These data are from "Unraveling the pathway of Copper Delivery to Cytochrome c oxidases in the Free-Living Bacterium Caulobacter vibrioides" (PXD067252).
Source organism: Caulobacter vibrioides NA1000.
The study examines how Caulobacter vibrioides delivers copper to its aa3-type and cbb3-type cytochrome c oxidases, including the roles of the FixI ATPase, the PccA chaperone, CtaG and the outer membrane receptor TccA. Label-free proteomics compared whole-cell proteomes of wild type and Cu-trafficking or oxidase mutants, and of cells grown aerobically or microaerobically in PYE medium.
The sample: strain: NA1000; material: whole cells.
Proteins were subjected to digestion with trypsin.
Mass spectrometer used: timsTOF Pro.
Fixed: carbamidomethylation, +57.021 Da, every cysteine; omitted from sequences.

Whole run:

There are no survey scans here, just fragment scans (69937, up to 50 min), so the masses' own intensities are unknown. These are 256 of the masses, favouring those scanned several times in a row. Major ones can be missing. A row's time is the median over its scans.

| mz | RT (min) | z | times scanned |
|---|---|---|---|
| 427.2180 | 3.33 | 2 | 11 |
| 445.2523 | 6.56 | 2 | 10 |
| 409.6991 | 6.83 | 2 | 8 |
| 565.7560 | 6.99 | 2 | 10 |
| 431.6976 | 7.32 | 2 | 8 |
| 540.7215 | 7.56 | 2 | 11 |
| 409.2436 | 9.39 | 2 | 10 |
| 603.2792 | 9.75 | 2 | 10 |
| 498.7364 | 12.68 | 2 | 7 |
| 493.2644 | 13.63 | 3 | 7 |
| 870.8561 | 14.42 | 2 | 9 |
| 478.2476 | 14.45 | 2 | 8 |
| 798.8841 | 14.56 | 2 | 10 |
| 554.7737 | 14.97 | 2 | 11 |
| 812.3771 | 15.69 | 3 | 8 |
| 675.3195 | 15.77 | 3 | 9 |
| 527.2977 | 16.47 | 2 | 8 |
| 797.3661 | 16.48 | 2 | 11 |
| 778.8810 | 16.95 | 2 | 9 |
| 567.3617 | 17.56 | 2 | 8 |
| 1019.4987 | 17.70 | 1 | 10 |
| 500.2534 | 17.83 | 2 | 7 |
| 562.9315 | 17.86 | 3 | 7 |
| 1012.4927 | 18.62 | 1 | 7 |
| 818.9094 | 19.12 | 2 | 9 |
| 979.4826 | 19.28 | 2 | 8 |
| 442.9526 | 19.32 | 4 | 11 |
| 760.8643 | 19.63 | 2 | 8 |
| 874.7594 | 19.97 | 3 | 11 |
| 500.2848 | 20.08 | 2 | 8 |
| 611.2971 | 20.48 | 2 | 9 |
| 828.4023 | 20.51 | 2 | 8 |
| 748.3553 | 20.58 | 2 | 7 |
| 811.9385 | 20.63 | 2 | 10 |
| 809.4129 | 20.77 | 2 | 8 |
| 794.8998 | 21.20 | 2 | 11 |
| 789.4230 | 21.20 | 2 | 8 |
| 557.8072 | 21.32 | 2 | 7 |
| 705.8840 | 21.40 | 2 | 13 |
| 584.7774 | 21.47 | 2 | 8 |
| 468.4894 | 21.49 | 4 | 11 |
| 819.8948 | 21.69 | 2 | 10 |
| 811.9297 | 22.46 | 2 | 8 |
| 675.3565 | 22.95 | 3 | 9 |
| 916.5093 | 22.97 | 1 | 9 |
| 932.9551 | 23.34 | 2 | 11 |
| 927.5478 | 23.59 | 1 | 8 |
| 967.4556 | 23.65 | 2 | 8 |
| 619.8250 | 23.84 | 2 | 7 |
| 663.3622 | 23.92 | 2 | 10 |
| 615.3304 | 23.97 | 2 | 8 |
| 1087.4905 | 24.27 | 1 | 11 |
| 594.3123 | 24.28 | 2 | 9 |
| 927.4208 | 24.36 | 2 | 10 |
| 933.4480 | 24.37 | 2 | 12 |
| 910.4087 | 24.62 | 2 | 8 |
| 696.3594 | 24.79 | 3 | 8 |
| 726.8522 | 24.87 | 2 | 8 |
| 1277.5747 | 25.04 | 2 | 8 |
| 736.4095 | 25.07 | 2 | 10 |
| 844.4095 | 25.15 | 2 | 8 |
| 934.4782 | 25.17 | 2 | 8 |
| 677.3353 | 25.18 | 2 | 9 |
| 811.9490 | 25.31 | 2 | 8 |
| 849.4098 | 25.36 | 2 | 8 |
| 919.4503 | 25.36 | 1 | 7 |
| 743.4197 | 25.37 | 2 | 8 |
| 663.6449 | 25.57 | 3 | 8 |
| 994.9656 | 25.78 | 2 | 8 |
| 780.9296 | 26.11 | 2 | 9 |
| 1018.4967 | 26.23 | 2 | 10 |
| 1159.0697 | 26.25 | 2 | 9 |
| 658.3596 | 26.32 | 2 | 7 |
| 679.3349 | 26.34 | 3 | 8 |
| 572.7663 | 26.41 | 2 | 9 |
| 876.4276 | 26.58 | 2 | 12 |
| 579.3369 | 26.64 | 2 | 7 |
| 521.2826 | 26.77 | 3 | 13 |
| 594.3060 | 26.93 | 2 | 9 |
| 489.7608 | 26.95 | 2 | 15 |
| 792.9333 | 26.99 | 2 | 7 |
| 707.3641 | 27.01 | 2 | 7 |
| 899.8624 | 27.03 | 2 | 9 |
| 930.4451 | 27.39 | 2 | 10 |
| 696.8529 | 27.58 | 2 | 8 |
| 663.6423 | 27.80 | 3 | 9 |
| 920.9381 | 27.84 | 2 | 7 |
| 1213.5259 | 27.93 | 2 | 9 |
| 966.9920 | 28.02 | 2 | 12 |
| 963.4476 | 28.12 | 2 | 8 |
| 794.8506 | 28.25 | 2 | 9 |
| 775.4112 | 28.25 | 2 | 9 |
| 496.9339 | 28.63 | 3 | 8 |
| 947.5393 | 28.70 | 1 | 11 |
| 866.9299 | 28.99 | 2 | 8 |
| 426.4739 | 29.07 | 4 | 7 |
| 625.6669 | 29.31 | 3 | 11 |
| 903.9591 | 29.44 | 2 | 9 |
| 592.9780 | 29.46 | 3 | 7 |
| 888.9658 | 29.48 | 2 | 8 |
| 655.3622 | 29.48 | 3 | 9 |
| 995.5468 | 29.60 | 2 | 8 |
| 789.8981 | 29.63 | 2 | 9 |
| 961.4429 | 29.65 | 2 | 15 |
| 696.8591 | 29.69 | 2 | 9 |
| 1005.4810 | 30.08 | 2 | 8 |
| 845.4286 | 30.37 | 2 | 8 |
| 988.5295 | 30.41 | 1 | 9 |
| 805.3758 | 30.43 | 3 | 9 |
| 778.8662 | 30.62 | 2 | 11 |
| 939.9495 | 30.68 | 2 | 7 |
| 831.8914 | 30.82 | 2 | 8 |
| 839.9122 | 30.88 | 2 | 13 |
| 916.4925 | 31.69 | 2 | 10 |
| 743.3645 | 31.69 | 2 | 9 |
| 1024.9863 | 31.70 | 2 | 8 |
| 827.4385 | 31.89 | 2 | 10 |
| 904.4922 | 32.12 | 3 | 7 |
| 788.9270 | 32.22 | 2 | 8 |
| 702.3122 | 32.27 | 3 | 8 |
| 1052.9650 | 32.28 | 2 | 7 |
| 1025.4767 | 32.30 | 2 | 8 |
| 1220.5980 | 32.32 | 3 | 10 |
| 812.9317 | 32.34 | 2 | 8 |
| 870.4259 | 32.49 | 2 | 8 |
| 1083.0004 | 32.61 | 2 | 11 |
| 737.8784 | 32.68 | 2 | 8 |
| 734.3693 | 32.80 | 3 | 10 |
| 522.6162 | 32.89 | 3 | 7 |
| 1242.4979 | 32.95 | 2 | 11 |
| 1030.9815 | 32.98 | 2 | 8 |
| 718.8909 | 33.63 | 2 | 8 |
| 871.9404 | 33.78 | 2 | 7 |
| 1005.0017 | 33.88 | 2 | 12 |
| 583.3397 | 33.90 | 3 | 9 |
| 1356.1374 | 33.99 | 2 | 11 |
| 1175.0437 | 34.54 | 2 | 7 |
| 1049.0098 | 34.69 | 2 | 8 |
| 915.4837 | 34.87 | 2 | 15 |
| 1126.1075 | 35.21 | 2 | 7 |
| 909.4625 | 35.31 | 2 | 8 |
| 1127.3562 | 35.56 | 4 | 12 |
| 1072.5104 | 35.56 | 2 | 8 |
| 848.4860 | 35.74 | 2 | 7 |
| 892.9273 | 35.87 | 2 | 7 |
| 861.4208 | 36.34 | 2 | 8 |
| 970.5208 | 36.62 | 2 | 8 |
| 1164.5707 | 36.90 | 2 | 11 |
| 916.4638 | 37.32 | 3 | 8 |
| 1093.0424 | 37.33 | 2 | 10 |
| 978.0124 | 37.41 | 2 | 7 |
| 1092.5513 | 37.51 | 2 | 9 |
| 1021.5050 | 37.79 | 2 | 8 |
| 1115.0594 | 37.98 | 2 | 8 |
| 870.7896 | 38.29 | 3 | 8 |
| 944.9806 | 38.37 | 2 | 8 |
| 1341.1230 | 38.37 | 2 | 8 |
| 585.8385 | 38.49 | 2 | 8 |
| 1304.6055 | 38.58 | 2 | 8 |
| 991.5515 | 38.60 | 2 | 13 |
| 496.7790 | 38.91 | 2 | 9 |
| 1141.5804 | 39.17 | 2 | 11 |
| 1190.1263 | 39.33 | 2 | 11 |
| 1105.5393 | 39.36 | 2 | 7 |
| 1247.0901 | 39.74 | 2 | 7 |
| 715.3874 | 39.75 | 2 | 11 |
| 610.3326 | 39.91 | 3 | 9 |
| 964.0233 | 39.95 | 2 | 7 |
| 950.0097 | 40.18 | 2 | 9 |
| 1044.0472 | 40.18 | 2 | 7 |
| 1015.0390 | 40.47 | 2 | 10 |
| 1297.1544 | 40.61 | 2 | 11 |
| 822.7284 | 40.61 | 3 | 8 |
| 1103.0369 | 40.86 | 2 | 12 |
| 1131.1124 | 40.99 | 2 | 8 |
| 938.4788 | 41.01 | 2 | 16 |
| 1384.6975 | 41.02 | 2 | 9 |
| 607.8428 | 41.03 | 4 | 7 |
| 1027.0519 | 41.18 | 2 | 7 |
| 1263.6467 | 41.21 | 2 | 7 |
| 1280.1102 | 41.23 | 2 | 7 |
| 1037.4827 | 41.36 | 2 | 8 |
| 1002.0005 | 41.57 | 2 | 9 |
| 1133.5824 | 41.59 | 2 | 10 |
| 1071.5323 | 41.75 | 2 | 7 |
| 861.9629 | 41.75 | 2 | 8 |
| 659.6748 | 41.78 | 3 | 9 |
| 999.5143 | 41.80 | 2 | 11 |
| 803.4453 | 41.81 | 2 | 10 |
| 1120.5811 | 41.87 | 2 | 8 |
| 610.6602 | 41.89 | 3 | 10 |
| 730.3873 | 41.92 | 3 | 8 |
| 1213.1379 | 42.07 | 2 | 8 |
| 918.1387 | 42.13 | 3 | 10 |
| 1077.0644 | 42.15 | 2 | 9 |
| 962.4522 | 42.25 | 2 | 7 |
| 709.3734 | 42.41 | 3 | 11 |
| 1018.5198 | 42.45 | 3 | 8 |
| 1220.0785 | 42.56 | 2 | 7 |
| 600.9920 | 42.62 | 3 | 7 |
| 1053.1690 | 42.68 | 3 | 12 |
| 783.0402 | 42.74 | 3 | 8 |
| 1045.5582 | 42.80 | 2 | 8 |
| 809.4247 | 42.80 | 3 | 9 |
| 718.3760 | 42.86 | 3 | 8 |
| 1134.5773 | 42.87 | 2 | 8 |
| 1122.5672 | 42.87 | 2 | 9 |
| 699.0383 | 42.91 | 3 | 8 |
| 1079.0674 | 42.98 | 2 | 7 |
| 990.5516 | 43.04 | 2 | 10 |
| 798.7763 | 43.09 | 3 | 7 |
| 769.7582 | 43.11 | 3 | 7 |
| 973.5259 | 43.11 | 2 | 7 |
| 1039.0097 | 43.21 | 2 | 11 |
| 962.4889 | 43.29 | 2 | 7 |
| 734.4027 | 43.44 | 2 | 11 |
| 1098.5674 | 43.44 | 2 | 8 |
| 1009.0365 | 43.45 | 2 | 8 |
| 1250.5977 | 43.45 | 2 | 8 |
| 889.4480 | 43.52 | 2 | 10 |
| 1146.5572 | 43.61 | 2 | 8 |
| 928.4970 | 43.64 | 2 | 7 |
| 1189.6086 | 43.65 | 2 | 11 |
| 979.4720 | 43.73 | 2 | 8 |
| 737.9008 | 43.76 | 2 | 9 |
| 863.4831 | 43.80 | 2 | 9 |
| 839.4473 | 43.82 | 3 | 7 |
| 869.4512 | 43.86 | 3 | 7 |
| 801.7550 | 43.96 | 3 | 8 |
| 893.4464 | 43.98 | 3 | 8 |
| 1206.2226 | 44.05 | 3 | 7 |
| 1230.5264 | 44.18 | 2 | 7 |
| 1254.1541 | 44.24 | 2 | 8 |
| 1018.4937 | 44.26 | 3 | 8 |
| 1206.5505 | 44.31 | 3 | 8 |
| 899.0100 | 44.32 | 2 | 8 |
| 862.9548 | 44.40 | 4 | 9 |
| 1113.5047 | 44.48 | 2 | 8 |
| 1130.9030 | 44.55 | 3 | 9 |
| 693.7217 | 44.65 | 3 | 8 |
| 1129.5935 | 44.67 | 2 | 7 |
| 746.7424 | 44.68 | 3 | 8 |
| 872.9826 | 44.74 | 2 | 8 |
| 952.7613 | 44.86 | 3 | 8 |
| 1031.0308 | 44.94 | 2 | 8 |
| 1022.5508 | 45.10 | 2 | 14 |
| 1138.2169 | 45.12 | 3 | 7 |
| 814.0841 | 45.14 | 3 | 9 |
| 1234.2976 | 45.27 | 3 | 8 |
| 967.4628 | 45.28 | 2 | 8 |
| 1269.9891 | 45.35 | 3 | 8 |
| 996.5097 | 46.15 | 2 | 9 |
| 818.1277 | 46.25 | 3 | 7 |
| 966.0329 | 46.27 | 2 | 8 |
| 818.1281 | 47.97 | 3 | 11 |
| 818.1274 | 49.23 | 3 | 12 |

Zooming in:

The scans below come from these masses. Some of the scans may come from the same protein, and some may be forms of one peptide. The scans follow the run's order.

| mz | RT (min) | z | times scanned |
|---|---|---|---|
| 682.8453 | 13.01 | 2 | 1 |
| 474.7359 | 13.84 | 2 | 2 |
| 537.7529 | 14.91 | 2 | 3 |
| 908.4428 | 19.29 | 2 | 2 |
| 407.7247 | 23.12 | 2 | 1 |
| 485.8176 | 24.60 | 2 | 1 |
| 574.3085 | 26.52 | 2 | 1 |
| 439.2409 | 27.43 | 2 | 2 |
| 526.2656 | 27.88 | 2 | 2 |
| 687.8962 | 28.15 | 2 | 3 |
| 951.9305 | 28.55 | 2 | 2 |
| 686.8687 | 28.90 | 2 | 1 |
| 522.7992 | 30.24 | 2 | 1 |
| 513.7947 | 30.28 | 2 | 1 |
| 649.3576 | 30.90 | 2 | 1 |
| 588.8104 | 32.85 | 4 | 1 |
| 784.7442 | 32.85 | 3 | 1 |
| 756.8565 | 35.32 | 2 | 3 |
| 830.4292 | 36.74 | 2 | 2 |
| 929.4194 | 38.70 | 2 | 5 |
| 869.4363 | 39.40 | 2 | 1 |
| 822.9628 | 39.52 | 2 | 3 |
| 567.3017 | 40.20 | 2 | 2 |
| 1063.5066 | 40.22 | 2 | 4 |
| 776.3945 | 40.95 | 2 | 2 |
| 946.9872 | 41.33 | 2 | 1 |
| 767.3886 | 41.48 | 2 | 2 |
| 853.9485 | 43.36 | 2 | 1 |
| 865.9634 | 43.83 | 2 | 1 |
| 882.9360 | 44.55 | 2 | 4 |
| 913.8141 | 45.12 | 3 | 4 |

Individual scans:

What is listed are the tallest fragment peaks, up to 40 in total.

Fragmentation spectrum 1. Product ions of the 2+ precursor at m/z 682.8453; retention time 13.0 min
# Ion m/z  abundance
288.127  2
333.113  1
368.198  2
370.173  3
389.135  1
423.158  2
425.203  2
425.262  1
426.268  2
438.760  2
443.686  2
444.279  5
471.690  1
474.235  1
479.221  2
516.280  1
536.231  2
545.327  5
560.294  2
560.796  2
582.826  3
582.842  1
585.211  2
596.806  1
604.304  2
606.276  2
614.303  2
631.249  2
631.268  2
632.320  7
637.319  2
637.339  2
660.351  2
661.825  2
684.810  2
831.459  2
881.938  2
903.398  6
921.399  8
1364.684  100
Peak identities: 1364.684 -> prec, 921.399 -> b9, 632.320 -> y12²⁺, 903.398 -> b9-H2O, 545.327 -> y5, 444.279 -> y4, 560.796 -> y10²⁺ isotope, 560.294 -> y10²⁺, 426.268 -> y4-H2O, 831.459 -> y8
Peptide call: TGSCKGQTTPISK
Certainty: 0.90
Other candidates: none
Source protein: TonB-dependent outer membrane receptor (CCNA_01155, A0A0H3C8S1)

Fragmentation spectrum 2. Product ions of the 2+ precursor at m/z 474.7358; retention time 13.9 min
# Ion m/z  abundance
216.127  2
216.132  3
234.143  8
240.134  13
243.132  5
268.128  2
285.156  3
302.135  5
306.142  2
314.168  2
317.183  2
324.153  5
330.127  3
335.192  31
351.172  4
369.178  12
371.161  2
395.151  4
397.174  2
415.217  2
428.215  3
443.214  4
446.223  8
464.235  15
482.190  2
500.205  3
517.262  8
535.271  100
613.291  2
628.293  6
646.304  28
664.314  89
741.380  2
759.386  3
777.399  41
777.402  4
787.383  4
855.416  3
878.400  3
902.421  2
Peak identities: 535.271 -> y5, 664.314 -> y6, 777.399 -> y7, 335.192 -> y3, 646.304 -> y6-H2O, 464.235 -> y4, 234.143 -> y2, 517.262 -> y5-H2O, 446.223 -> y8²⁺, 243.132 -> int. LE, 302.135 -> int. AET, 443.214 -> int. LEAE, 759.386 -> y7-H2O, 285.156 -> b3, 428.215 -> int. NLEA, 330.127 -> int. EAE, 216.132 -> y2-H2O, 397.174 -> b4-NH3, 317.183 -> y3-H2O, 314.168 -> int. LEA, 268.128 -> b3-NH3
Peptide call: GNLEAETSK
Certainty: 0.99
Other candidates: none
Source protein: TonB-dependent outer membrane receptor (CCNA_01155, A0A0H3C8S1)

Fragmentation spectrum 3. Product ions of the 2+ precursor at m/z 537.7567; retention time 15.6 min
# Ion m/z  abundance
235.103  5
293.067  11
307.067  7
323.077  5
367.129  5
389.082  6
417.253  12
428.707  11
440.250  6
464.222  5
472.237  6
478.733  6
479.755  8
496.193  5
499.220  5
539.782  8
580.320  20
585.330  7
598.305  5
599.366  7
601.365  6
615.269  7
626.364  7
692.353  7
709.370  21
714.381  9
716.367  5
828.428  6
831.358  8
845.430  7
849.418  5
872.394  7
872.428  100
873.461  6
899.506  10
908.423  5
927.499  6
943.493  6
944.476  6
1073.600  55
Peak identities: 872.428 -> y6, 709.370 -> y5, 580.320 -> y4, 417.253 -> y3, 472.237 -> y7²⁺
Peptide call: MAYEYNKR
Certainty: 0.99
Other candidates: none
Source protein: TonB-dependent outer membrane receptor (CCNA_01155, A0A0H3C8S1)

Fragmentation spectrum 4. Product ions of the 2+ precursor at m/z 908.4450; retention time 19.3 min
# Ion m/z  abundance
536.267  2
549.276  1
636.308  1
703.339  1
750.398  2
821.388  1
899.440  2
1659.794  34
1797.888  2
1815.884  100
Peak identities: 1815.884 -> prec, 1659.794 -> y19, 536.267 -> y6, 899.440 -> prec-H2O²⁺, 750.398 -> y8, 636.308 -> b7, 549.276 -> b6, 821.388 -> y19-H2O²⁺
Peptide call: GVPGTHSGSGASATITSSGGK
Certainty: 0.90
Other candidates: none
Source protein: TonB-dependent outer membrane receptor (CCNA_01155, A0A0H3C8S1)

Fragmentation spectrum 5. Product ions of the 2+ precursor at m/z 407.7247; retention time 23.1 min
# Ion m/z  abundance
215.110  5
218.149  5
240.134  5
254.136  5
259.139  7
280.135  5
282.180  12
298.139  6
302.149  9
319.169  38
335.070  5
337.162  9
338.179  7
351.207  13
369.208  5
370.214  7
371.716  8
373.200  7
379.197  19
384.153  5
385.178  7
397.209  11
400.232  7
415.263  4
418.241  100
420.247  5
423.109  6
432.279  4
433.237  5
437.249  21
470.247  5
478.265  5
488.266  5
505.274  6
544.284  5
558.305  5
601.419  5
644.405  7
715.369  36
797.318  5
Peak identities: nothing assigned
Peptide call: none found

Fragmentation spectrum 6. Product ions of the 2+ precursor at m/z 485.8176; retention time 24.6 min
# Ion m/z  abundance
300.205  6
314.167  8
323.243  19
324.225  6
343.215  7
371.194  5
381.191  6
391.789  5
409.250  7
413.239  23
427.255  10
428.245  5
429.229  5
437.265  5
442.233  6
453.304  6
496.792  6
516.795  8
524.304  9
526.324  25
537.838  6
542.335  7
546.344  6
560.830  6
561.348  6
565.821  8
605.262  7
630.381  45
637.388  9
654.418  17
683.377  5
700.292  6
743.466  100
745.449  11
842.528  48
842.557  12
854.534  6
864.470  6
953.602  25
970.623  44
Peak identities: 743.466 -> y7, 842.528 -> y8, 630.381 -> y6, 413.239 -> int. VIAE, 323.243 -> b3-H2O, 654.418 -> b6, 427.255 -> int. IAEL, 524.304 -> b5-NH3, 637.388 -> b6-NH3, 324.225 -> b3-NH3
Peptide call: KVIAELVAK
Certainty: 0.99
Other candidates: none
Source protein: Haloalkane dehalogenase (dhmA, B8H3S9)

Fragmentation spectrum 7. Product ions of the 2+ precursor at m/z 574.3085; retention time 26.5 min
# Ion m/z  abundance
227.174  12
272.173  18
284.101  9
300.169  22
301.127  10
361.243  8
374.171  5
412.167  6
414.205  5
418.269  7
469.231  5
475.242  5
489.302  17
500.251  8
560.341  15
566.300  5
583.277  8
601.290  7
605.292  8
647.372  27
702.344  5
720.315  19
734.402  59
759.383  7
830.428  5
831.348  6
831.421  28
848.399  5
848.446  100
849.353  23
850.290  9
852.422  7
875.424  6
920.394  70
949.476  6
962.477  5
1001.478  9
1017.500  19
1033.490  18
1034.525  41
Peak identities: 848.446 -> y9, 734.402 -> y8, 1034.525 -> y10, 831.421 -> y9-NH3, 647.372 -> y7, 300.169 -> b2, 1017.500 -> y10-NH3, 272.173 -> a2, 489.302 -> y5, 560.341 -> y6, 301.127 -> int. WN, 361.243 -> y3, 418.269 -> y4, 830.428 -> y9-H2O
Peptide call: IWNSSAAGITK
Certainty: 0.99
Other candidates: none
Source protein: TonB-dependent outer membrane receptor (CCNA_01155, A0A0H3C8S1)

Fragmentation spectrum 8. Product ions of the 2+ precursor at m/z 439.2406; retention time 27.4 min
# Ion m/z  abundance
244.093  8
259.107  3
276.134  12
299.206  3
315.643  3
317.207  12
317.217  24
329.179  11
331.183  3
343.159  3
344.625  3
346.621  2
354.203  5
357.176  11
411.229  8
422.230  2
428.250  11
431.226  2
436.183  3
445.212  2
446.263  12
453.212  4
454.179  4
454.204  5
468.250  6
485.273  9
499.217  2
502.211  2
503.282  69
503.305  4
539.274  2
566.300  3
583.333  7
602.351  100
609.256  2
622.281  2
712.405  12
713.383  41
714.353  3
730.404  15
Peak identities: 602.351 -> y6, 503.282 -> y5, 713.383 -> y7-NH3, 317.217 -> y3, 730.404 -> y7, 446.263 -> y4, 276.134 -> b2, 712.405 -> y7-H2O, 357.176 -> int. GEGL, 428.250 -> y4-H2O, 485.273 -> y5-H2O, 244.093 -> int. GEG, 343.159 -> int. VGEG, 299.206 -> y3-H2O, 259.107 -> b2-NH3
Peptide call: FQVGEGLK
Certainty: 0.99
Other candidates: none
Source protein: DNA-binding protein HU (hup, B8GX11)

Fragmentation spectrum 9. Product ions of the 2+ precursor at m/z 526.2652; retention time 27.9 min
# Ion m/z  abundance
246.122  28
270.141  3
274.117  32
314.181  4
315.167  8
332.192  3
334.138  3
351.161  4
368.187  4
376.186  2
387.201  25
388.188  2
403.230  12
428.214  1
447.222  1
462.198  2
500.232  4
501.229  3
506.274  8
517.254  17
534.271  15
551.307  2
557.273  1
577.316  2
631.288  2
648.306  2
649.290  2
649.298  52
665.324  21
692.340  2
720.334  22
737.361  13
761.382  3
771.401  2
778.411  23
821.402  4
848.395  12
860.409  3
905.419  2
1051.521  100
Peak identities: nothing assigned
Peptide call: not identified

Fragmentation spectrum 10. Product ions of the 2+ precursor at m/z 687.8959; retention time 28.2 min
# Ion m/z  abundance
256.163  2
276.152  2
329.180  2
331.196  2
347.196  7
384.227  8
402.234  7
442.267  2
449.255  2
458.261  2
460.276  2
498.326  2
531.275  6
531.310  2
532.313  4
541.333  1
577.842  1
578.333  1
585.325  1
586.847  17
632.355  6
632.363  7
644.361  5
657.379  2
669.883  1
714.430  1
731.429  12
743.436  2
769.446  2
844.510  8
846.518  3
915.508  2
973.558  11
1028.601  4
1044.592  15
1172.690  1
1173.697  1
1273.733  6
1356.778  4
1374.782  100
Peak identities: 1374.782 -> prec, 586.847 -> y11²⁺, 1044.592 -> y10, 731.429 -> y7, 973.558 -> y9, 384.227 -> b4-H2O, 844.510 -> y8, 632.363 -> y6, 347.196 -> y3, 402.234 -> b4, 531.275 -> b5, 1273.733 -> y12, 644.361 -> b6, 1028.601 -> b10, 915.508 -> b9, 743.436 -> b7, 449.255 -> b9-H2O²⁺, 531.310 -> y5, 442.267 -> y4-H2O, 458.261 -> b9²⁺, 276.152 -> y2, 331.196 -> b3, 256.163 -> int. AIA, 460.276 -> y4, 329.180 -> y3-H2O, 577.842 -> y11-H2O²⁺, 578.333 -> y11-NH3²⁺, 1172.690 -> y11, 1173.697 -> y11 isotope
Peptide call: TTKAELVTAIAEK
Certainty: 0.99
Other candidates: none
Source protein: DNA-binding protein HU (hup, B8GX11)

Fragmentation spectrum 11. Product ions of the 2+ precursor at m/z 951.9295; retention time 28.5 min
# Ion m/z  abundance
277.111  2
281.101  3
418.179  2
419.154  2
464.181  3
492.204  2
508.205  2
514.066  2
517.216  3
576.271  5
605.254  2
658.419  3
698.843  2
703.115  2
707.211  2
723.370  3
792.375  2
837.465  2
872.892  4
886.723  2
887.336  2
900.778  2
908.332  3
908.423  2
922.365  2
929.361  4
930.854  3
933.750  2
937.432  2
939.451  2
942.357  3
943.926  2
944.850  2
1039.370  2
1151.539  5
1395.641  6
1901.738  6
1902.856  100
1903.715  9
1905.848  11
Peak identities: 1902.856 -> prec, 1395.641 -> y12, 1151.539 -> y10, 576.271 -> y10²⁺, 872.892 -> y15²⁺, 723.370 -> y6, 939.451 -> y8, 605.254 -> b6, 908.423 -> y16²⁺, 419.154 -> b4-H2O, 508.205 -> b5
Peptide call: SAYDAPFPDESYKEGAR
Certainty: 0.90
Other candidates: none
Source protein: Haloalkane dehalogenase (dhmA, B8H3S9)

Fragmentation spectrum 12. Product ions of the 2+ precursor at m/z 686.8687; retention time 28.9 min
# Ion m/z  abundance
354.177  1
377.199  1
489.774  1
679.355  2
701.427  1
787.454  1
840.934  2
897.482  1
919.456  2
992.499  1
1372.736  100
Peak identities: 1372.736 -> prec, 489.774 -> b10-H2O²⁺, 787.454 -> y7, 354.177 -> b3-NH3, 897.482 -> b9, 377.199 -> y3
Peptide call: RDVSGAPLTVAMR
Certainty: 0.80
Other candidates: none of these (confidence 0.20)
Source protein: PDZ domain trypsin-like serine protease (CCNA_03396, A0A0H3CET4), if the peptide is right

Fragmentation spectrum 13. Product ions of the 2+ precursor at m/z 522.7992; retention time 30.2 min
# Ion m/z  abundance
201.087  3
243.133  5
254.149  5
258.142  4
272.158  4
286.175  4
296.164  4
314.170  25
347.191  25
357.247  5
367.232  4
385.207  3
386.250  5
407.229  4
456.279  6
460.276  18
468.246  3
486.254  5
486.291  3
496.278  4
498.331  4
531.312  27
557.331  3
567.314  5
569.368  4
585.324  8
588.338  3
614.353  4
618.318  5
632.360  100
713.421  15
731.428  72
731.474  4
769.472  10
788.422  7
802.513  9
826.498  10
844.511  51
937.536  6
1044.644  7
Relative to scan 10, the neutral mass is about 330.19 Da lighter. Recurring here: that scan's y3, y4, y5, y6, y7 and y8. Shifted by that mass: that scan's b5 to 201.087 (b2 here), b6 to 314.170 (b3 here), b9 to 585.324 (b6 here).
Peak identities: 632.360 -> y6, 731.428 -> y7, 844.511 -> y8, 531.312 -> y5, 314.170 -> b3, 347.191 -> y3, 460.276 -> y4, 713.421 -> y7-H2O, 826.498 -> y8-H2O, 585.324 -> b6, 254.149 -> int. VTA-H2O, 243.133 -> int. EL, 567.314 -> b6-H2O, 272.158 -> int. VTA, 496.278 -> b5-H2O, 258.142 -> y2-H2O, 614.353 -> y6-H2O, 286.175 -> a3, 385.207 -> int. AIAE, 201.087 -> b2, 557.331 -> a6
Peptide call: AELVTAIAEK
Certainty: 0.99
Other candidates: none
Source protein: DNA-binding protein HU (hup, B8GX11)

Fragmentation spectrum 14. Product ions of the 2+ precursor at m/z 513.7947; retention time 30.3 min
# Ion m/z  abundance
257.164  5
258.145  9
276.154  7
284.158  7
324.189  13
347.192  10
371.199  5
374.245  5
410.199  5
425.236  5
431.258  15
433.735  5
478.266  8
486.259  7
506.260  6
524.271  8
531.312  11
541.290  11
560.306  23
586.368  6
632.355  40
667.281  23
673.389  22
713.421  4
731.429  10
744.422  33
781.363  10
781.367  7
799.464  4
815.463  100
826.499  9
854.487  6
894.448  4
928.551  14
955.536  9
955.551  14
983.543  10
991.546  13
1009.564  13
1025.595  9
Relative to scan 13, this peptide measures about 18.01 Da lighter. The peaks in common include that scan's y3, y5, y6 and y7.
Peak identities: 632.355 -> y6, 955.551 -> y9, 324.189 -> int. E[Dehydrated]LV, 531.312 -> y5, 731.429 -> y7, 347.192 -> y3, 258.145 -> y2-H2O, 826.499 -> y8-H2O, 478.266 -> b5-H2O, 276.154 -> y2, 425.236 -> int. E[Dehydrated]LVT, 713.421 -> y7-H2O
Peptide call: AE[Dehydrated]LVTAIAEK
Certainty: 0.70
Other candidates: none of these (confidence 0.30)
Source protein: DNA-binding protein HU (hup, B8GX11), if the peptide is right

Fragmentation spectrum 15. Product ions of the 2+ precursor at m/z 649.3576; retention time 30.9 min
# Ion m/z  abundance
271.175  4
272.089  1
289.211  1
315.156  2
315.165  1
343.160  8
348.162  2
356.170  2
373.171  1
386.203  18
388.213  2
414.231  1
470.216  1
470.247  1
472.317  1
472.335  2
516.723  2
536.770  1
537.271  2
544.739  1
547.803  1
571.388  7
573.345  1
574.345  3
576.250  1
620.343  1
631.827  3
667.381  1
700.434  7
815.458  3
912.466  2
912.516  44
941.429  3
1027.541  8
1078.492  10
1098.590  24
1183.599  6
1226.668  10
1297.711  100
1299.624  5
Peak identities: 1297.711 -> prec, 912.516 -> y8, 1098.590 -> y10, 386.203 -> b4, 1226.668 -> y11, 1027.541 -> y9, 700.434 -> y6, 571.388 -> y5, 271.175 -> b3, 815.458 -> y7, 472.317 -> y4, 315.165 -> int. KAD, 470.247 -> b9²⁺
Peptide call: AKADPDEVLALR
Certainty: 0.99
Other candidates: none
Source protein: Lumazine-binding domain protein (CCNA_00889, A0A0H3C5U5)

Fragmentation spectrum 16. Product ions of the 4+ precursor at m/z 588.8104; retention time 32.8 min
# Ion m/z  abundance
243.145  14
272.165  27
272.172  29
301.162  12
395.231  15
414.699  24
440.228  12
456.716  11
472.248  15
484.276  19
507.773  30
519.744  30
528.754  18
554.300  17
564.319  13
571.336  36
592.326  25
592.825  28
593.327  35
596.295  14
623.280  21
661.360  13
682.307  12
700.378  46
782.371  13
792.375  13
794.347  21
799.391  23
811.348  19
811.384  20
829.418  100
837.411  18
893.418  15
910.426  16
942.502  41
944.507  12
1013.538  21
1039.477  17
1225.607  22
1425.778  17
Peak identities: 829.418 -> y7, 700.378 -> y6, 942.502 -> y8, 571.336 -> y5, 593.327 -> y11²⁺ 2nd isotope, 519.744 -> b11-H2O²⁺, 272.172 -> y2, 592.825 -> y11²⁺ isotope, 592.326 -> y11²⁺, 414.699 -> b9²⁺, 623.280 -> b7-NH3, 1013.538 -> y9, 528.754 -> b11²⁺, 1425.778 -> y13, 554.300 -> y5-NH3, 1039.477 -> b11-NH3, 910.426 -> b10-NH3, 243.145 -> int. GGK
Peptide call: QGGKPGDSTVEIGLAIEENGKPR
Certainty: 0.85
Other candidates: QGGKPGDSSIEIGLAIEENGKPR (confidence 0.05)
Different peptides fit this precursor.
Source protein: PDZ domain trypsin-like serine protease (CCNA_03396, A0A0H3CET4)

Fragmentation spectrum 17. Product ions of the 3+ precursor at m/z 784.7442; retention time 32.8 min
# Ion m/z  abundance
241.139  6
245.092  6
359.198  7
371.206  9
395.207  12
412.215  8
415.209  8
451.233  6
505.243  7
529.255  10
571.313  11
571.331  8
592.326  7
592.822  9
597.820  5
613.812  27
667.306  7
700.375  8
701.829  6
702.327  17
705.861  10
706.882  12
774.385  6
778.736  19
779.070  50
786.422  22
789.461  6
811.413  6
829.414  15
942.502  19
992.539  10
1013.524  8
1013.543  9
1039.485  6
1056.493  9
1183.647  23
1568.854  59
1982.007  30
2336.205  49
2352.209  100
Peak identities: 2352.209 -> prec, 779.070 -> prec-NH3³⁺, 1982.007 -> y19, 613.812 -> b13²⁺, 1183.647 -> y11, 778.736 -> prec-H2O³⁺, 942.502 -> y8, 829.414 -> y7, 705.861 -> b15²⁺, 1056.493 -> b11, 371.206 -> b4, 1013.543 -> y9, 592.822 -> y11²⁺ isotope, 415.209 -> y7²⁺, 571.331 -> y5, 700.375 -> y6, 592.326 -> y11²⁺, 451.233 -> b5-NH3, 1039.485 -> b11-NH3, 811.413 -> y7-H2O
Peptide call: QGGKPGDSSIEIGLAIEENGKPR
Certainty: 0.80
Other candidates: QGGKPGDSTVEIGLAIEENGKPR (confidence 0.10)
Different peptides fit this precursor.

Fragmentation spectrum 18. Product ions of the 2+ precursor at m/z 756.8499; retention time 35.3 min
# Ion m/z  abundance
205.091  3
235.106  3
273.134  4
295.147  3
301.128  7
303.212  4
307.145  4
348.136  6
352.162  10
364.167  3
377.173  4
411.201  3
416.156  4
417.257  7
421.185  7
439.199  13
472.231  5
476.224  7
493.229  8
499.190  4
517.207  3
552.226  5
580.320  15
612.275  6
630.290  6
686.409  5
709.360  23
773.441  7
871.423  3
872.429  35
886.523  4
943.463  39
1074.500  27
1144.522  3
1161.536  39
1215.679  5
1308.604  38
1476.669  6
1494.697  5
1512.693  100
Compared with scan 3, the neutral mass is about 438.19 Da heavier. Recurring here: scan 3's y3, y4, y5, y6 and y7²⁺.
Peak identities: 1512.693 -> prec, 1161.536 -> y9, 943.463 -> y7, 1308.604 -> y10, 872.429 -> y6, 1074.500 -> y8, 709.360 -> y5, 580.320 -> y4, 439.199 -> b4, 352.162 -> b3, 417.257 -> y3, 421.185 -> b4-H2O, 552.226 -> b5-H2O, 472.231 -> y7²⁺, 303.212 -> y2, 1144.522 -> y9-NH3, 235.106 -> int. FS, 411.201 -> a4
Peptide call: GFFSMAYEYNKR
Certainty: 0.99
Other candidates: none
Source protein: TonB-dependent outer membrane receptor (CCNA_01155, A0A0H3C8S1)

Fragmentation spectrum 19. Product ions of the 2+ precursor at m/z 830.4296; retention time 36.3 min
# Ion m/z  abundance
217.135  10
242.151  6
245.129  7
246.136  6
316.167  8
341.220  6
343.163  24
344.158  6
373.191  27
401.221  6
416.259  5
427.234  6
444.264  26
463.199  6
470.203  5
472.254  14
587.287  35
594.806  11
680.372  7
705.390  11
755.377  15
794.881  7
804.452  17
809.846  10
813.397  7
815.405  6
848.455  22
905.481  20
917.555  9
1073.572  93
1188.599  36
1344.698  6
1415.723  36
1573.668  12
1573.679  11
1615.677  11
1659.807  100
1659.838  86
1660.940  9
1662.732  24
Peak identities: 1073.572 -> y11, 1415.723 -> y15, 1188.599 -> y12, 587.287 -> b6, 373.191 -> b4, 444.264 -> a5, 343.163 -> int. AGVD, 848.455 -> y8, 905.481 -> y9, 755.377 -> b8, 472.254 -> b5, 594.806 -> y12²⁺, 217.135 -> a2, 316.167 -> b3, 245.129 -> b2, 680.372 -> y6, 341.220 -> int. IAGV, 1344.698 -> y14, 242.151 -> int. IAG, 416.259 -> y4
Peptide call: MIAGVDPAGPAYTAGLR
Certainty: 0.99
Other candidates: none
Source protein: PDZ domain trypsin-like serine protease (CCNA_03396, A0A0H3CET4)

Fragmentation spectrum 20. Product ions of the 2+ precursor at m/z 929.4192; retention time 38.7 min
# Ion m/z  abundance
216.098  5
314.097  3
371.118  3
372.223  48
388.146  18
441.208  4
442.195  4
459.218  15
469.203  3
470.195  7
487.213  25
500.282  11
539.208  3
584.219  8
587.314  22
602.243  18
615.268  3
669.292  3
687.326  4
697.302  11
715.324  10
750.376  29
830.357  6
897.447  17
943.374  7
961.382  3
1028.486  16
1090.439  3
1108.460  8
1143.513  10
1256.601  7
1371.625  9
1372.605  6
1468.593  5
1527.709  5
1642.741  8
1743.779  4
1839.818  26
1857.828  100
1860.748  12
Peak identities: 1857.828 -> prec, 372.223 -> y3, 750.376 -> y6, 487.213 -> b5, 587.314 -> y5, 602.243 -> b6, 388.146 -> b4, 897.447 -> y7, 1028.486 -> y8, 459.218 -> a5, 500.282 -> y4, 715.324 -> b7, 1143.513 -> y9, 1371.625 -> y11, 1108.460 -> b10, 1642.741 -> y14, 943.374 -> b9-H2O, 1256.601 -> y10, 830.357 -> b8, 216.098 -> b2, 1468.593 -> b13-H2O, 1527.709 -> y13, 687.326 -> a7, 1743.779 -> y15, 441.208 -> int. SQPQ, 469.203 -> b5-H2O, 371.118 -> b4-NH3, 1090.439 -> b10-H2O, 314.097 -> b3-NH3
Peptide call: NTDGVDLDMFYSQPQK
Certainty: 0.99
Other candidates: none
Source protein: TonB-dependent outer membrane receptor (CCNA_01155, A0A0H3C8S1)

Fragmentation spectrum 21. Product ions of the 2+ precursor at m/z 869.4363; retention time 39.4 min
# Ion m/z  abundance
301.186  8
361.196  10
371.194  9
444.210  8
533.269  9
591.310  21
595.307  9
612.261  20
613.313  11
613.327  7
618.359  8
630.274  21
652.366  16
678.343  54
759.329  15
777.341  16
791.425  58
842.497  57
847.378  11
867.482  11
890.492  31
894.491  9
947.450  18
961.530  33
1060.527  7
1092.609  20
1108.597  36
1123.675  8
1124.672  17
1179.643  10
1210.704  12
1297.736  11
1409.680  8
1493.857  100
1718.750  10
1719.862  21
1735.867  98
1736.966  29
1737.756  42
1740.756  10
Peak identities: 791.425 -> y7, 678.343 -> y6, 1108.597 -> y10, 961.530 -> y9, 890.492 -> y8, 630.274 -> b7, 591.310 -> y5, 612.261 -> b7-H2O, 947.450 -> b10, 777.341 -> b8, 759.329 -> b8-H2O, 1179.643 -> y11, 1409.680 -> y13, 444.210 -> b5, 1060.527 -> b11
Peptide call: GTGLDDAFAVISTQNTK
Certainty: 0.99
Other candidates: none
Source protein: PDZ domain trypsin-like serine protease (CCNA_03396, A0A0H3CET4)

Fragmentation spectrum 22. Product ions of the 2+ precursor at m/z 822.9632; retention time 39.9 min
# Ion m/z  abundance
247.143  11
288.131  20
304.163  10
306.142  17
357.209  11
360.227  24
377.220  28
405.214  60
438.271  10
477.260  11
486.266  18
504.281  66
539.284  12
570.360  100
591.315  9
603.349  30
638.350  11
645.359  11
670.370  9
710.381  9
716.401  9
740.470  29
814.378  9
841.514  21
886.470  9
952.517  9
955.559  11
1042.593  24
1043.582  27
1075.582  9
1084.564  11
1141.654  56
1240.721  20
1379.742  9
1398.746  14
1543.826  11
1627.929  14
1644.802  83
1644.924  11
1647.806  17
Peak identities: 570.360 -> y6, 504.281 -> b5, 405.214 -> b4, 1141.654 -> y12, 603.349 -> b6, 740.470 -> y8, 377.220 -> a4, 360.227 -> y4, 1042.593 -> y11, 841.514 -> y9, 288.131 -> b3-H2O, 1240.721 -> y13, 486.266 -> b5-H2O, 306.142 -> b3, 955.559 -> y10, 1644.924 -> prec, 1075.582 -> b11
Peptide call: FSAVVVSNTGLPIGVGK
Certainty: 0.90
Other candidates: none
Source protein: Haloalkane dehalogenase (dhmA, B8H3S9)

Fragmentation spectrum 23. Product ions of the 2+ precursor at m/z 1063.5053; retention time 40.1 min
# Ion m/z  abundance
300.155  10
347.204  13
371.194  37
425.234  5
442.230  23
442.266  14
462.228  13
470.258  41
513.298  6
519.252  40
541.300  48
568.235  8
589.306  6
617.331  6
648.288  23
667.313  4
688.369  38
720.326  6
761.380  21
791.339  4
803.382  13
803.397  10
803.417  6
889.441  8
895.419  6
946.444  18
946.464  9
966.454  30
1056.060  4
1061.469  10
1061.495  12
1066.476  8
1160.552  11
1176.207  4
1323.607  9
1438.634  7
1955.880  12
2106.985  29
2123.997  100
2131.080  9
Peak identities: 541.300 -> b6, 470.258 -> b5, 519.252 -> y5, 688.369 -> b7, 371.194 -> b4, 966.454 -> b9, 648.288 -> y6, 761.380 -> y7, 442.266 -> a5, 462.228 -> y4, 347.204 -> y3, 1061.495 -> y10, 1955.880 -> y18, 1160.552 -> y11, 300.155 -> b3, 803.397 -> b8, 946.464 -> y9, 1323.607 -> y12, 889.441 -> y8, 1438.634 -> y13
Peptide call: AVEAVAFDYVDGQLEGDTAR
Certainty: 0.99
Other candidates: none
Source protein: Lumazine-binding domain protein (CCNA_00889, A0A0H3C5U5)

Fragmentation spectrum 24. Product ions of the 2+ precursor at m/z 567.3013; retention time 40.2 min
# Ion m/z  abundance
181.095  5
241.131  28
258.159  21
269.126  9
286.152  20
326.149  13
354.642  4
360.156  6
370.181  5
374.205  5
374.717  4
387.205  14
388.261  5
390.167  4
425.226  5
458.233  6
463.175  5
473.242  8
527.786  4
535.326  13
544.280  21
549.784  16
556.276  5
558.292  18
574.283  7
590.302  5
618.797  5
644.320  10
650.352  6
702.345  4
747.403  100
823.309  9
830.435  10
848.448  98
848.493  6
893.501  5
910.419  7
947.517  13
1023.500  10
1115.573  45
Peak identities: 747.403 -> y7, 848.448 -> y8, 544.280 -> int. PDFLA, 258.159 -> a2, 286.152 -> b2, 558.292 -> prec-H2O²⁺, 387.205 -> b3, 947.517 -> y9, 535.326 -> y5, 830.435 -> y8-H2O, 473.242 -> int. PDFL, 650.352 -> y6, 360.156 -> int. PDF, 374.205 -> y7²⁺, 388.261 -> y4
Peptide call: WVTPDFLAGK
Certainty: 0.99
Other candidates: none
Source protein: TonB-dependent outer membrane receptor (CCNA_01155, A0A0H3C8S1)

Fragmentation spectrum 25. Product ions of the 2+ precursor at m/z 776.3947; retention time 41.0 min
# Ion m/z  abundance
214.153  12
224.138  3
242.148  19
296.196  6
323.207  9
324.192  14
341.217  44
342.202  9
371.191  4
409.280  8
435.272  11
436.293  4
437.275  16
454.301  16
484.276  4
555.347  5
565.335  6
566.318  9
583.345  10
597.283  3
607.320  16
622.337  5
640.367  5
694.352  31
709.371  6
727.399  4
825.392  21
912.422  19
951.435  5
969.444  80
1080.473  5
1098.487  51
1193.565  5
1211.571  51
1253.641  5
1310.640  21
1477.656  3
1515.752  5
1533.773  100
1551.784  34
Peak identities: 969.444 -> y9, 1098.487 -> y10, 1211.571 -> y11, 341.217 -> b3, 1551.784 -> prec, 694.352 -> y6, 825.392 -> y7, 1310.640 -> y12, 912.422 -> y8, 242.148 -> b2, 607.320 -> y5, 437.275 -> b4-NH3, 454.301 -> b4, 324.192 -> b3-NH3, 214.153 -> a2, 435.272 -> y3, 583.345 -> b5, 342.202 -> int. VLE, 323.207 -> b3-H2O, 566.318 -> b5-NH3, 565.335 -> b5-H2O, 1193.565 -> y11-H2O, 555.347 -> a5, 640.367 -> b6, 951.435 -> y9-H2O, 1080.473 -> y10-H2O, 436.293 -> b4-H2O, 727.399 -> b7, 597.283 -> y11-H2O²⁺, 224.138 -> b2-H2O
Peptide call: QLVLEGSMSGDLFR
Certainty: 0.50
Other candidates: QLVIEGSMSGDLFR (confidence 0.50)
The I/L forms fit the peaks equally well.
Source protein: TonB-dependent outer membrane receptor (CCNA_01155, A0A0H3C8S1)

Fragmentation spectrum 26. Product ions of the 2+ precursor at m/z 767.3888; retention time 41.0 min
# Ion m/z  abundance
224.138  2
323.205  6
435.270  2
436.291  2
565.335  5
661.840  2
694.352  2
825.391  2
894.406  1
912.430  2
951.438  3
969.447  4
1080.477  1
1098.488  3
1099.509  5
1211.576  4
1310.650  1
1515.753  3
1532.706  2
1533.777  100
Peak identities: nothing assigned
Peptide call: no confident match

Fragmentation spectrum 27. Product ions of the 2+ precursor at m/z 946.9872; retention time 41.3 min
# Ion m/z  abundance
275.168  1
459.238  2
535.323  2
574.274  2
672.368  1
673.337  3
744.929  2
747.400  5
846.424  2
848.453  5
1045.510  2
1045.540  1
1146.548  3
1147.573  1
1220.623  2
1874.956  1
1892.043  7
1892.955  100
Compared with scan 24, the neutral mass is about 759.37 Da heavier. Recurring here: scan 24's y5, y7 and y8. Shifted by that mass: that scan's b2 to 1045.510 (b9 here).
Peak identities: 1892.955 -> prec, 747.400 -> y7, 848.453 -> y8, 673.337 -> b6, 1146.548 -> b10, 574.274 -> b5, 1220.623 -> y11, 535.323 -> y5, 459.238 -> b4, 1045.510 -> b9, 275.168 -> y3
Peptide call: KACVDVSWVTPDFLAGK
Certainty: 0.90
Other candidates: none
Source protein: TonB-dependent outer membrane receptor (CCNA_01155, A0A0H3C8S1)

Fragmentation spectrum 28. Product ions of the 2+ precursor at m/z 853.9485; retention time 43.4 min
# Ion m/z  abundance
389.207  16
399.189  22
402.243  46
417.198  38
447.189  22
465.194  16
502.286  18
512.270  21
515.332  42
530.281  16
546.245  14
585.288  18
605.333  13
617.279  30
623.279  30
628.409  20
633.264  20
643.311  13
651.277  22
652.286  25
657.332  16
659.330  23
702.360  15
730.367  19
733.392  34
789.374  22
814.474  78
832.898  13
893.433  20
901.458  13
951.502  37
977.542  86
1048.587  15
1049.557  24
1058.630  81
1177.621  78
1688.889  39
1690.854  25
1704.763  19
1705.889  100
Peak identities: 977.542 -> y8, 1177.621 -> y10, 814.474 -> y7, 402.243 -> y3, 515.332 -> y4, 417.198 -> b4, 659.330 -> b6, 399.189 -> b4-H2O, 512.270 -> b5-H2O, 893.433 -> b8, 628.409 -> y5, 730.367 -> b7, 502.286 -> a5, 530.281 -> b5, 1048.587 -> y9
Peptide call: ITDSIEAYGEILLNR
Certainty: 0.99
Other candidates: none
Source protein: TonB-dependent outer membrane receptor (CCNA_01155, A0A0H3C8S1)

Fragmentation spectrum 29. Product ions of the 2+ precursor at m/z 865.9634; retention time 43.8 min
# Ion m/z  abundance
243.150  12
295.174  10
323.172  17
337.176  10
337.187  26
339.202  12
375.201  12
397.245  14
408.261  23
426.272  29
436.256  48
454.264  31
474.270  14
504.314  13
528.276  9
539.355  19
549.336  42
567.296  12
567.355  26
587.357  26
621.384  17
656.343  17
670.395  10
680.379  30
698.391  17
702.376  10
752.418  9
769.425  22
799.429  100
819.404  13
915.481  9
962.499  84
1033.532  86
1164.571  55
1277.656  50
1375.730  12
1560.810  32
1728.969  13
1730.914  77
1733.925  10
Peak identities: 799.429 -> y7, 1033.532 -> y9, 962.499 -> y8, 1730.914 -> prec, 1164.571 -> y10, 1277.656 -> y11, 436.256 -> b5-H2O, 549.336 -> b6-H2O, 1560.810 -> y14, 454.264 -> b5, 680.379 -> b7-H2O, 426.272 -> a5, 587.357 -> y5, 337.187 -> b4-H2O, 567.355 -> b6, 769.425 -> b8, 539.355 -> a6, 698.391 -> b7, 474.270 -> y4, 397.245 -> int. PSVL, 375.201 -> y3, 670.395 -> a7, 702.376 -> y6
Peptide call: LGPSVLMAYPDLVEAR
Certainty: 0.99
Other candidates: none
Source protein: PDZ domain trypsin-like serine protease (CCNA_03396, A0A0H3CET4)

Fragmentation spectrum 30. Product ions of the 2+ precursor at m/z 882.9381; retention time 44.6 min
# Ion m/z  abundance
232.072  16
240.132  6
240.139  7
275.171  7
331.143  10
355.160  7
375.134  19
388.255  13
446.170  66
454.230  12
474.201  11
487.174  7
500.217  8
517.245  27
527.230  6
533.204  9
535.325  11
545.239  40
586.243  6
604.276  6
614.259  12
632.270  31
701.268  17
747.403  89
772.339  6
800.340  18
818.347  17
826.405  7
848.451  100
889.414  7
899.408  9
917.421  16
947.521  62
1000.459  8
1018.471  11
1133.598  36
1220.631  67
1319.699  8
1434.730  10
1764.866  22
Relative to scan 27, this peptide measures about 128.10 Da lighter. The peaks in common include that scan's y3, y5, y7, y8 and y11. Moved by the same mass: that scan's b4 to 331.143 (b3 here), b5 to 446.170 (b4 here), b6 to 545.239 (b5 here), b9 to 917.421 (b8 here), b10 to 1018.471 (b9 here).
Peak identities: 848.451 -> y8, 747.403 -> y7, 1220.631 -> y11, 446.170 -> b4, 947.521 -> y9, 545.239 -> b5, 1133.598 -> y10, 632.270 -> b6, 517.245 -> a5, 1764.866 -> prec, 375.134 -> int. CVD, 800.340 -> b7-H2O, 818.347 -> b7, 232.072 -> b2, 917.421 -> b8, 388.255 -> y4, 614.259 -> b6-H2O, 535.325 -> y5, 474.201 -> int. CVDV, 1018.471 -> b9, 1434.730 -> y13, 331.143 -> b3, 899.408 -> b8-H2O, 1000.459 -> b9-H2O, 1319.699 -> y12, 275.171 -> y3, 604.276 -> a6, 527.230 -> b5-H2O
Peptide call: ACVDVSWVTPDFLAGK
Certainty: 0.99
Other candidates: none
Source protein: TonB-dependent outer membrane receptor (CCNA_01155, A0A0H3C8S1)

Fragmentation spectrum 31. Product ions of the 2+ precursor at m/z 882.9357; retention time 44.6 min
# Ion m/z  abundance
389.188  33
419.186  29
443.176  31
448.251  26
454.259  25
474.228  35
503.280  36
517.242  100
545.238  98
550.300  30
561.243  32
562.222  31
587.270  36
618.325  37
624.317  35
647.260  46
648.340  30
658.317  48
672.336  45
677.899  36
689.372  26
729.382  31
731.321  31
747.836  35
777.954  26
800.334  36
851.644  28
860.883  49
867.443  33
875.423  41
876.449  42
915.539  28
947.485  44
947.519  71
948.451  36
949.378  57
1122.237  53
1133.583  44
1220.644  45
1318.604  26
Same precursor as scan 30 and at about the same time. The peaks in common include that scan's b5, y9, y10 and y11.
Peak identities: 517.242 -> a5, 545.238 -> b5, 947.519 -> y9, 1220.644 -> y11, 1133.583 -> y10, 800.334 -> b7-H2O, 729.382 -> y7-H2O
Peptide call: ACVDVSWVTPDFLAGK
Certainty: 0.60
Other candidates: none of these (confidence 0.40)
Source protein: TonB-dependent outer membrane receptor (CCNA_01155, A0A0H3C8S1), if the peptide is right

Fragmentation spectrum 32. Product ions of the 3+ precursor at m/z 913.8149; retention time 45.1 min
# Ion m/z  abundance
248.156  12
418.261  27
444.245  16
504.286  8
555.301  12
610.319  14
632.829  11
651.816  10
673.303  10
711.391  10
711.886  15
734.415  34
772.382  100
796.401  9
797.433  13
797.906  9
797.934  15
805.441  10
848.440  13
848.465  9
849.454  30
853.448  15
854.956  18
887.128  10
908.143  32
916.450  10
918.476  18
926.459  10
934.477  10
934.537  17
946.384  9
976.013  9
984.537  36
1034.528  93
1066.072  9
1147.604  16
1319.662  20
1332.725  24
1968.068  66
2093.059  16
Compared with scan 7, the neutral mass is about 1591.82 Da heavier. Recurring here: that scan's y4, y8, y9 and y10.
Peak identities: 772.382 -> b7, 1034.528 -> y10, 1968.068 -> y20, 984.537 -> y20²⁺, 734.415 -> y8, 908.143 -> prec-NH3³⁺, 418.261 -> y4, 1332.725 -> b13-H2O, 444.245 -> b4, 1147.604 -> y11, 2093.059 -> b20, 711.886 -> b14²⁺ isotope, 853.448 -> b17²⁺, 610.319 -> b12-H2O²⁺, 848.440 -> y9, 248.156 -> y2, 711.391 -> b14²⁺, 926.459 -> b9, 673.303 -> b6, 976.013 -> y20-NH3²⁺
Peptide call: KDSINDVPGPITLAGNIWNSSAAGITK
Certainty: 0.90
Other candidates: none
Source protein: TonB-dependent outer membrane receptor (CCNA_01155, A0A0H3C8S1)

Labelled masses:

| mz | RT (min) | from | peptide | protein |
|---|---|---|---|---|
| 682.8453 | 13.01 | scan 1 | TGSCKGQTTPISK | TonB-dependent outer membrane receptor (A0A0H3C8S1) |
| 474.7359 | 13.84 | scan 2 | GNLEAETSK | TonB-dependent outer membrane receptor (A0A0H3C8S1) |
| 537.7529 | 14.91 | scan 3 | MAYEYNKR | TonB-dependent outer membrane receptor (A0A0H3C8S1) |
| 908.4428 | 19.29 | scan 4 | GVPGTHSGSGASATITSSGGK | TonB-dependent outer membrane receptor (A0A0H3C8S1) |
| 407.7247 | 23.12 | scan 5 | unlabelled | - |
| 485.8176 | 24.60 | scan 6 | KVIAELVAK | dhmA |
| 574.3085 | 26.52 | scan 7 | IWNSSAAGITK | TonB-dependent outer membrane receptor (A0A0H3C8S1) |
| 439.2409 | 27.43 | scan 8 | FQVGEGLK | hup |
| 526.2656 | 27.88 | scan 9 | unlabelled | - |
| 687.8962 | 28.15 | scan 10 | TTKAELVTAIAEK | hup |
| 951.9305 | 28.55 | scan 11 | SAYDAPFPDESYKEGAR | dhmA |
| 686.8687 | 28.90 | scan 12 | RDVSGAPLTVAMR (uncertain) | PDZ domain trypsin-like serine protease (A0A0H3CET4), if the peptide is right |
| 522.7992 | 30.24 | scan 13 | AELVTAIAEK | hup |
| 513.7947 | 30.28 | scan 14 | AE[Dehydrated]LVTAIAEK (uncertain) | hup, if the peptide is right |
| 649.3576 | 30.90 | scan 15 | AKADPDEVLALR | Lumazine-binding domain protein (A0A0H3C5U5) |
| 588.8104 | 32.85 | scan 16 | QGGKPGDSTVEIGLAIEENGKPR | PDZ domain trypsin-like serine protease (A0A0H3CET4) |
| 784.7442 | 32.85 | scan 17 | QGGKPGDSSIEIGLAIEENGKPR (uncertain) | - |
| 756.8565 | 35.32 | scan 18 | GFFSMAYEYNKR | TonB-dependent outer membrane receptor (A0A0H3C8S1) |
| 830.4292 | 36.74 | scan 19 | MIAGVDPAGPAYTAGLR | PDZ domain trypsin-like serine protease (A0A0H3CET4) |
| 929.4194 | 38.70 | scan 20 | NTDGVDLDMFYSQPQK | TonB-dependent outer membrane receptor (A0A0H3C8S1) |
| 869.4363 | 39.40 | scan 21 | GTGLDDAFAVISTQNTK | PDZ domain trypsin-like serine protease (A0A0H3CET4) |
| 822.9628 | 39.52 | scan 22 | FSAVVVSNTGLPIGVGK | dhmA |
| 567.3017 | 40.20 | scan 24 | WVTPDFLAGK | TonB-dependent outer membrane receptor (A0A0H3C8S1) |
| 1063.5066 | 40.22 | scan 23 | AVEAVAFDYVDGQLEGDTAR | Lumazine-binding domain protein (A0A0H3C5U5) |
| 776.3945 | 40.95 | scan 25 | QLVLEGSMSGDLFR (I or L uncertain) | TonB-dependent outer membrane receptor (A0A0H3C8S1) |
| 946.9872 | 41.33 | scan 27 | KACVDVSWVTPDFLAGK | TonB-dependent outer membrane receptor (A0A0H3C8S1) |
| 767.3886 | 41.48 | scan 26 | unlabelled | - |
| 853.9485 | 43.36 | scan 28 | ITDSIEAYGEILLNR | TonB-dependent outer membrane receptor (A0A0H3C8S1) |
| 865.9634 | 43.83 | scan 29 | LGPSVLMAYPDLVEAR | PDZ domain trypsin-like serine protease (A0A0H3CET4) |
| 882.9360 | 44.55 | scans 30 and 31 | ACVDVSWVTPDFLAGK | TonB-dependent outer membrane receptor (A0A0H3C8S1) |
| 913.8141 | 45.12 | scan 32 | KDSINDVPGPITLAGNIWNSSAAGITK | TonB-dependent outer membrane receptor (A0A0H3C8S1) |

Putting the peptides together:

- Scans 1, 2, 3, 4, 7, 18, 20, 24, 25, 27, 28, 30 and 32: 13 peptides of TonB-dependent outer membrane receptor (CCNA_01155, A0A0H3C8S1). These scans cover residues 183-198, 217-228, 364-378, 480-509, 530-543, 559-585 and 702-731 of its 977 residues. Scan 31 may belong here too.
- Scans 6, 11 and 22: 3 peptides of Haloalkane dehalogenase (dhmA, B8H3S9). These scans cover residues 64-72, 140-156 and 193-209 of its 302 residues.
- Scans 8, 10 and 13: 3 peptides of DNA-binding protein HU (hup, B8GX11). These scans cover residues 2-14 and 80-87 of its 92 residues. Scan 14 may belong here too.
- Scans 15 and 23: 2 peptides of Lumazine-binding domain protein (CCNA_00889, A0A0H3C5U5). These scans cover residues 26-45 and 61-72 of its 147 residues.
- Scans 16, 19, 21 and 29: 4 peptides of PDZ domain trypsin-like serine protease (CCNA_03396, A0A0H3CET4). These scans cover residues 189-204, 267-283, 490-506 and 515-537 of its 574 residues. Scan 12 may belong here too.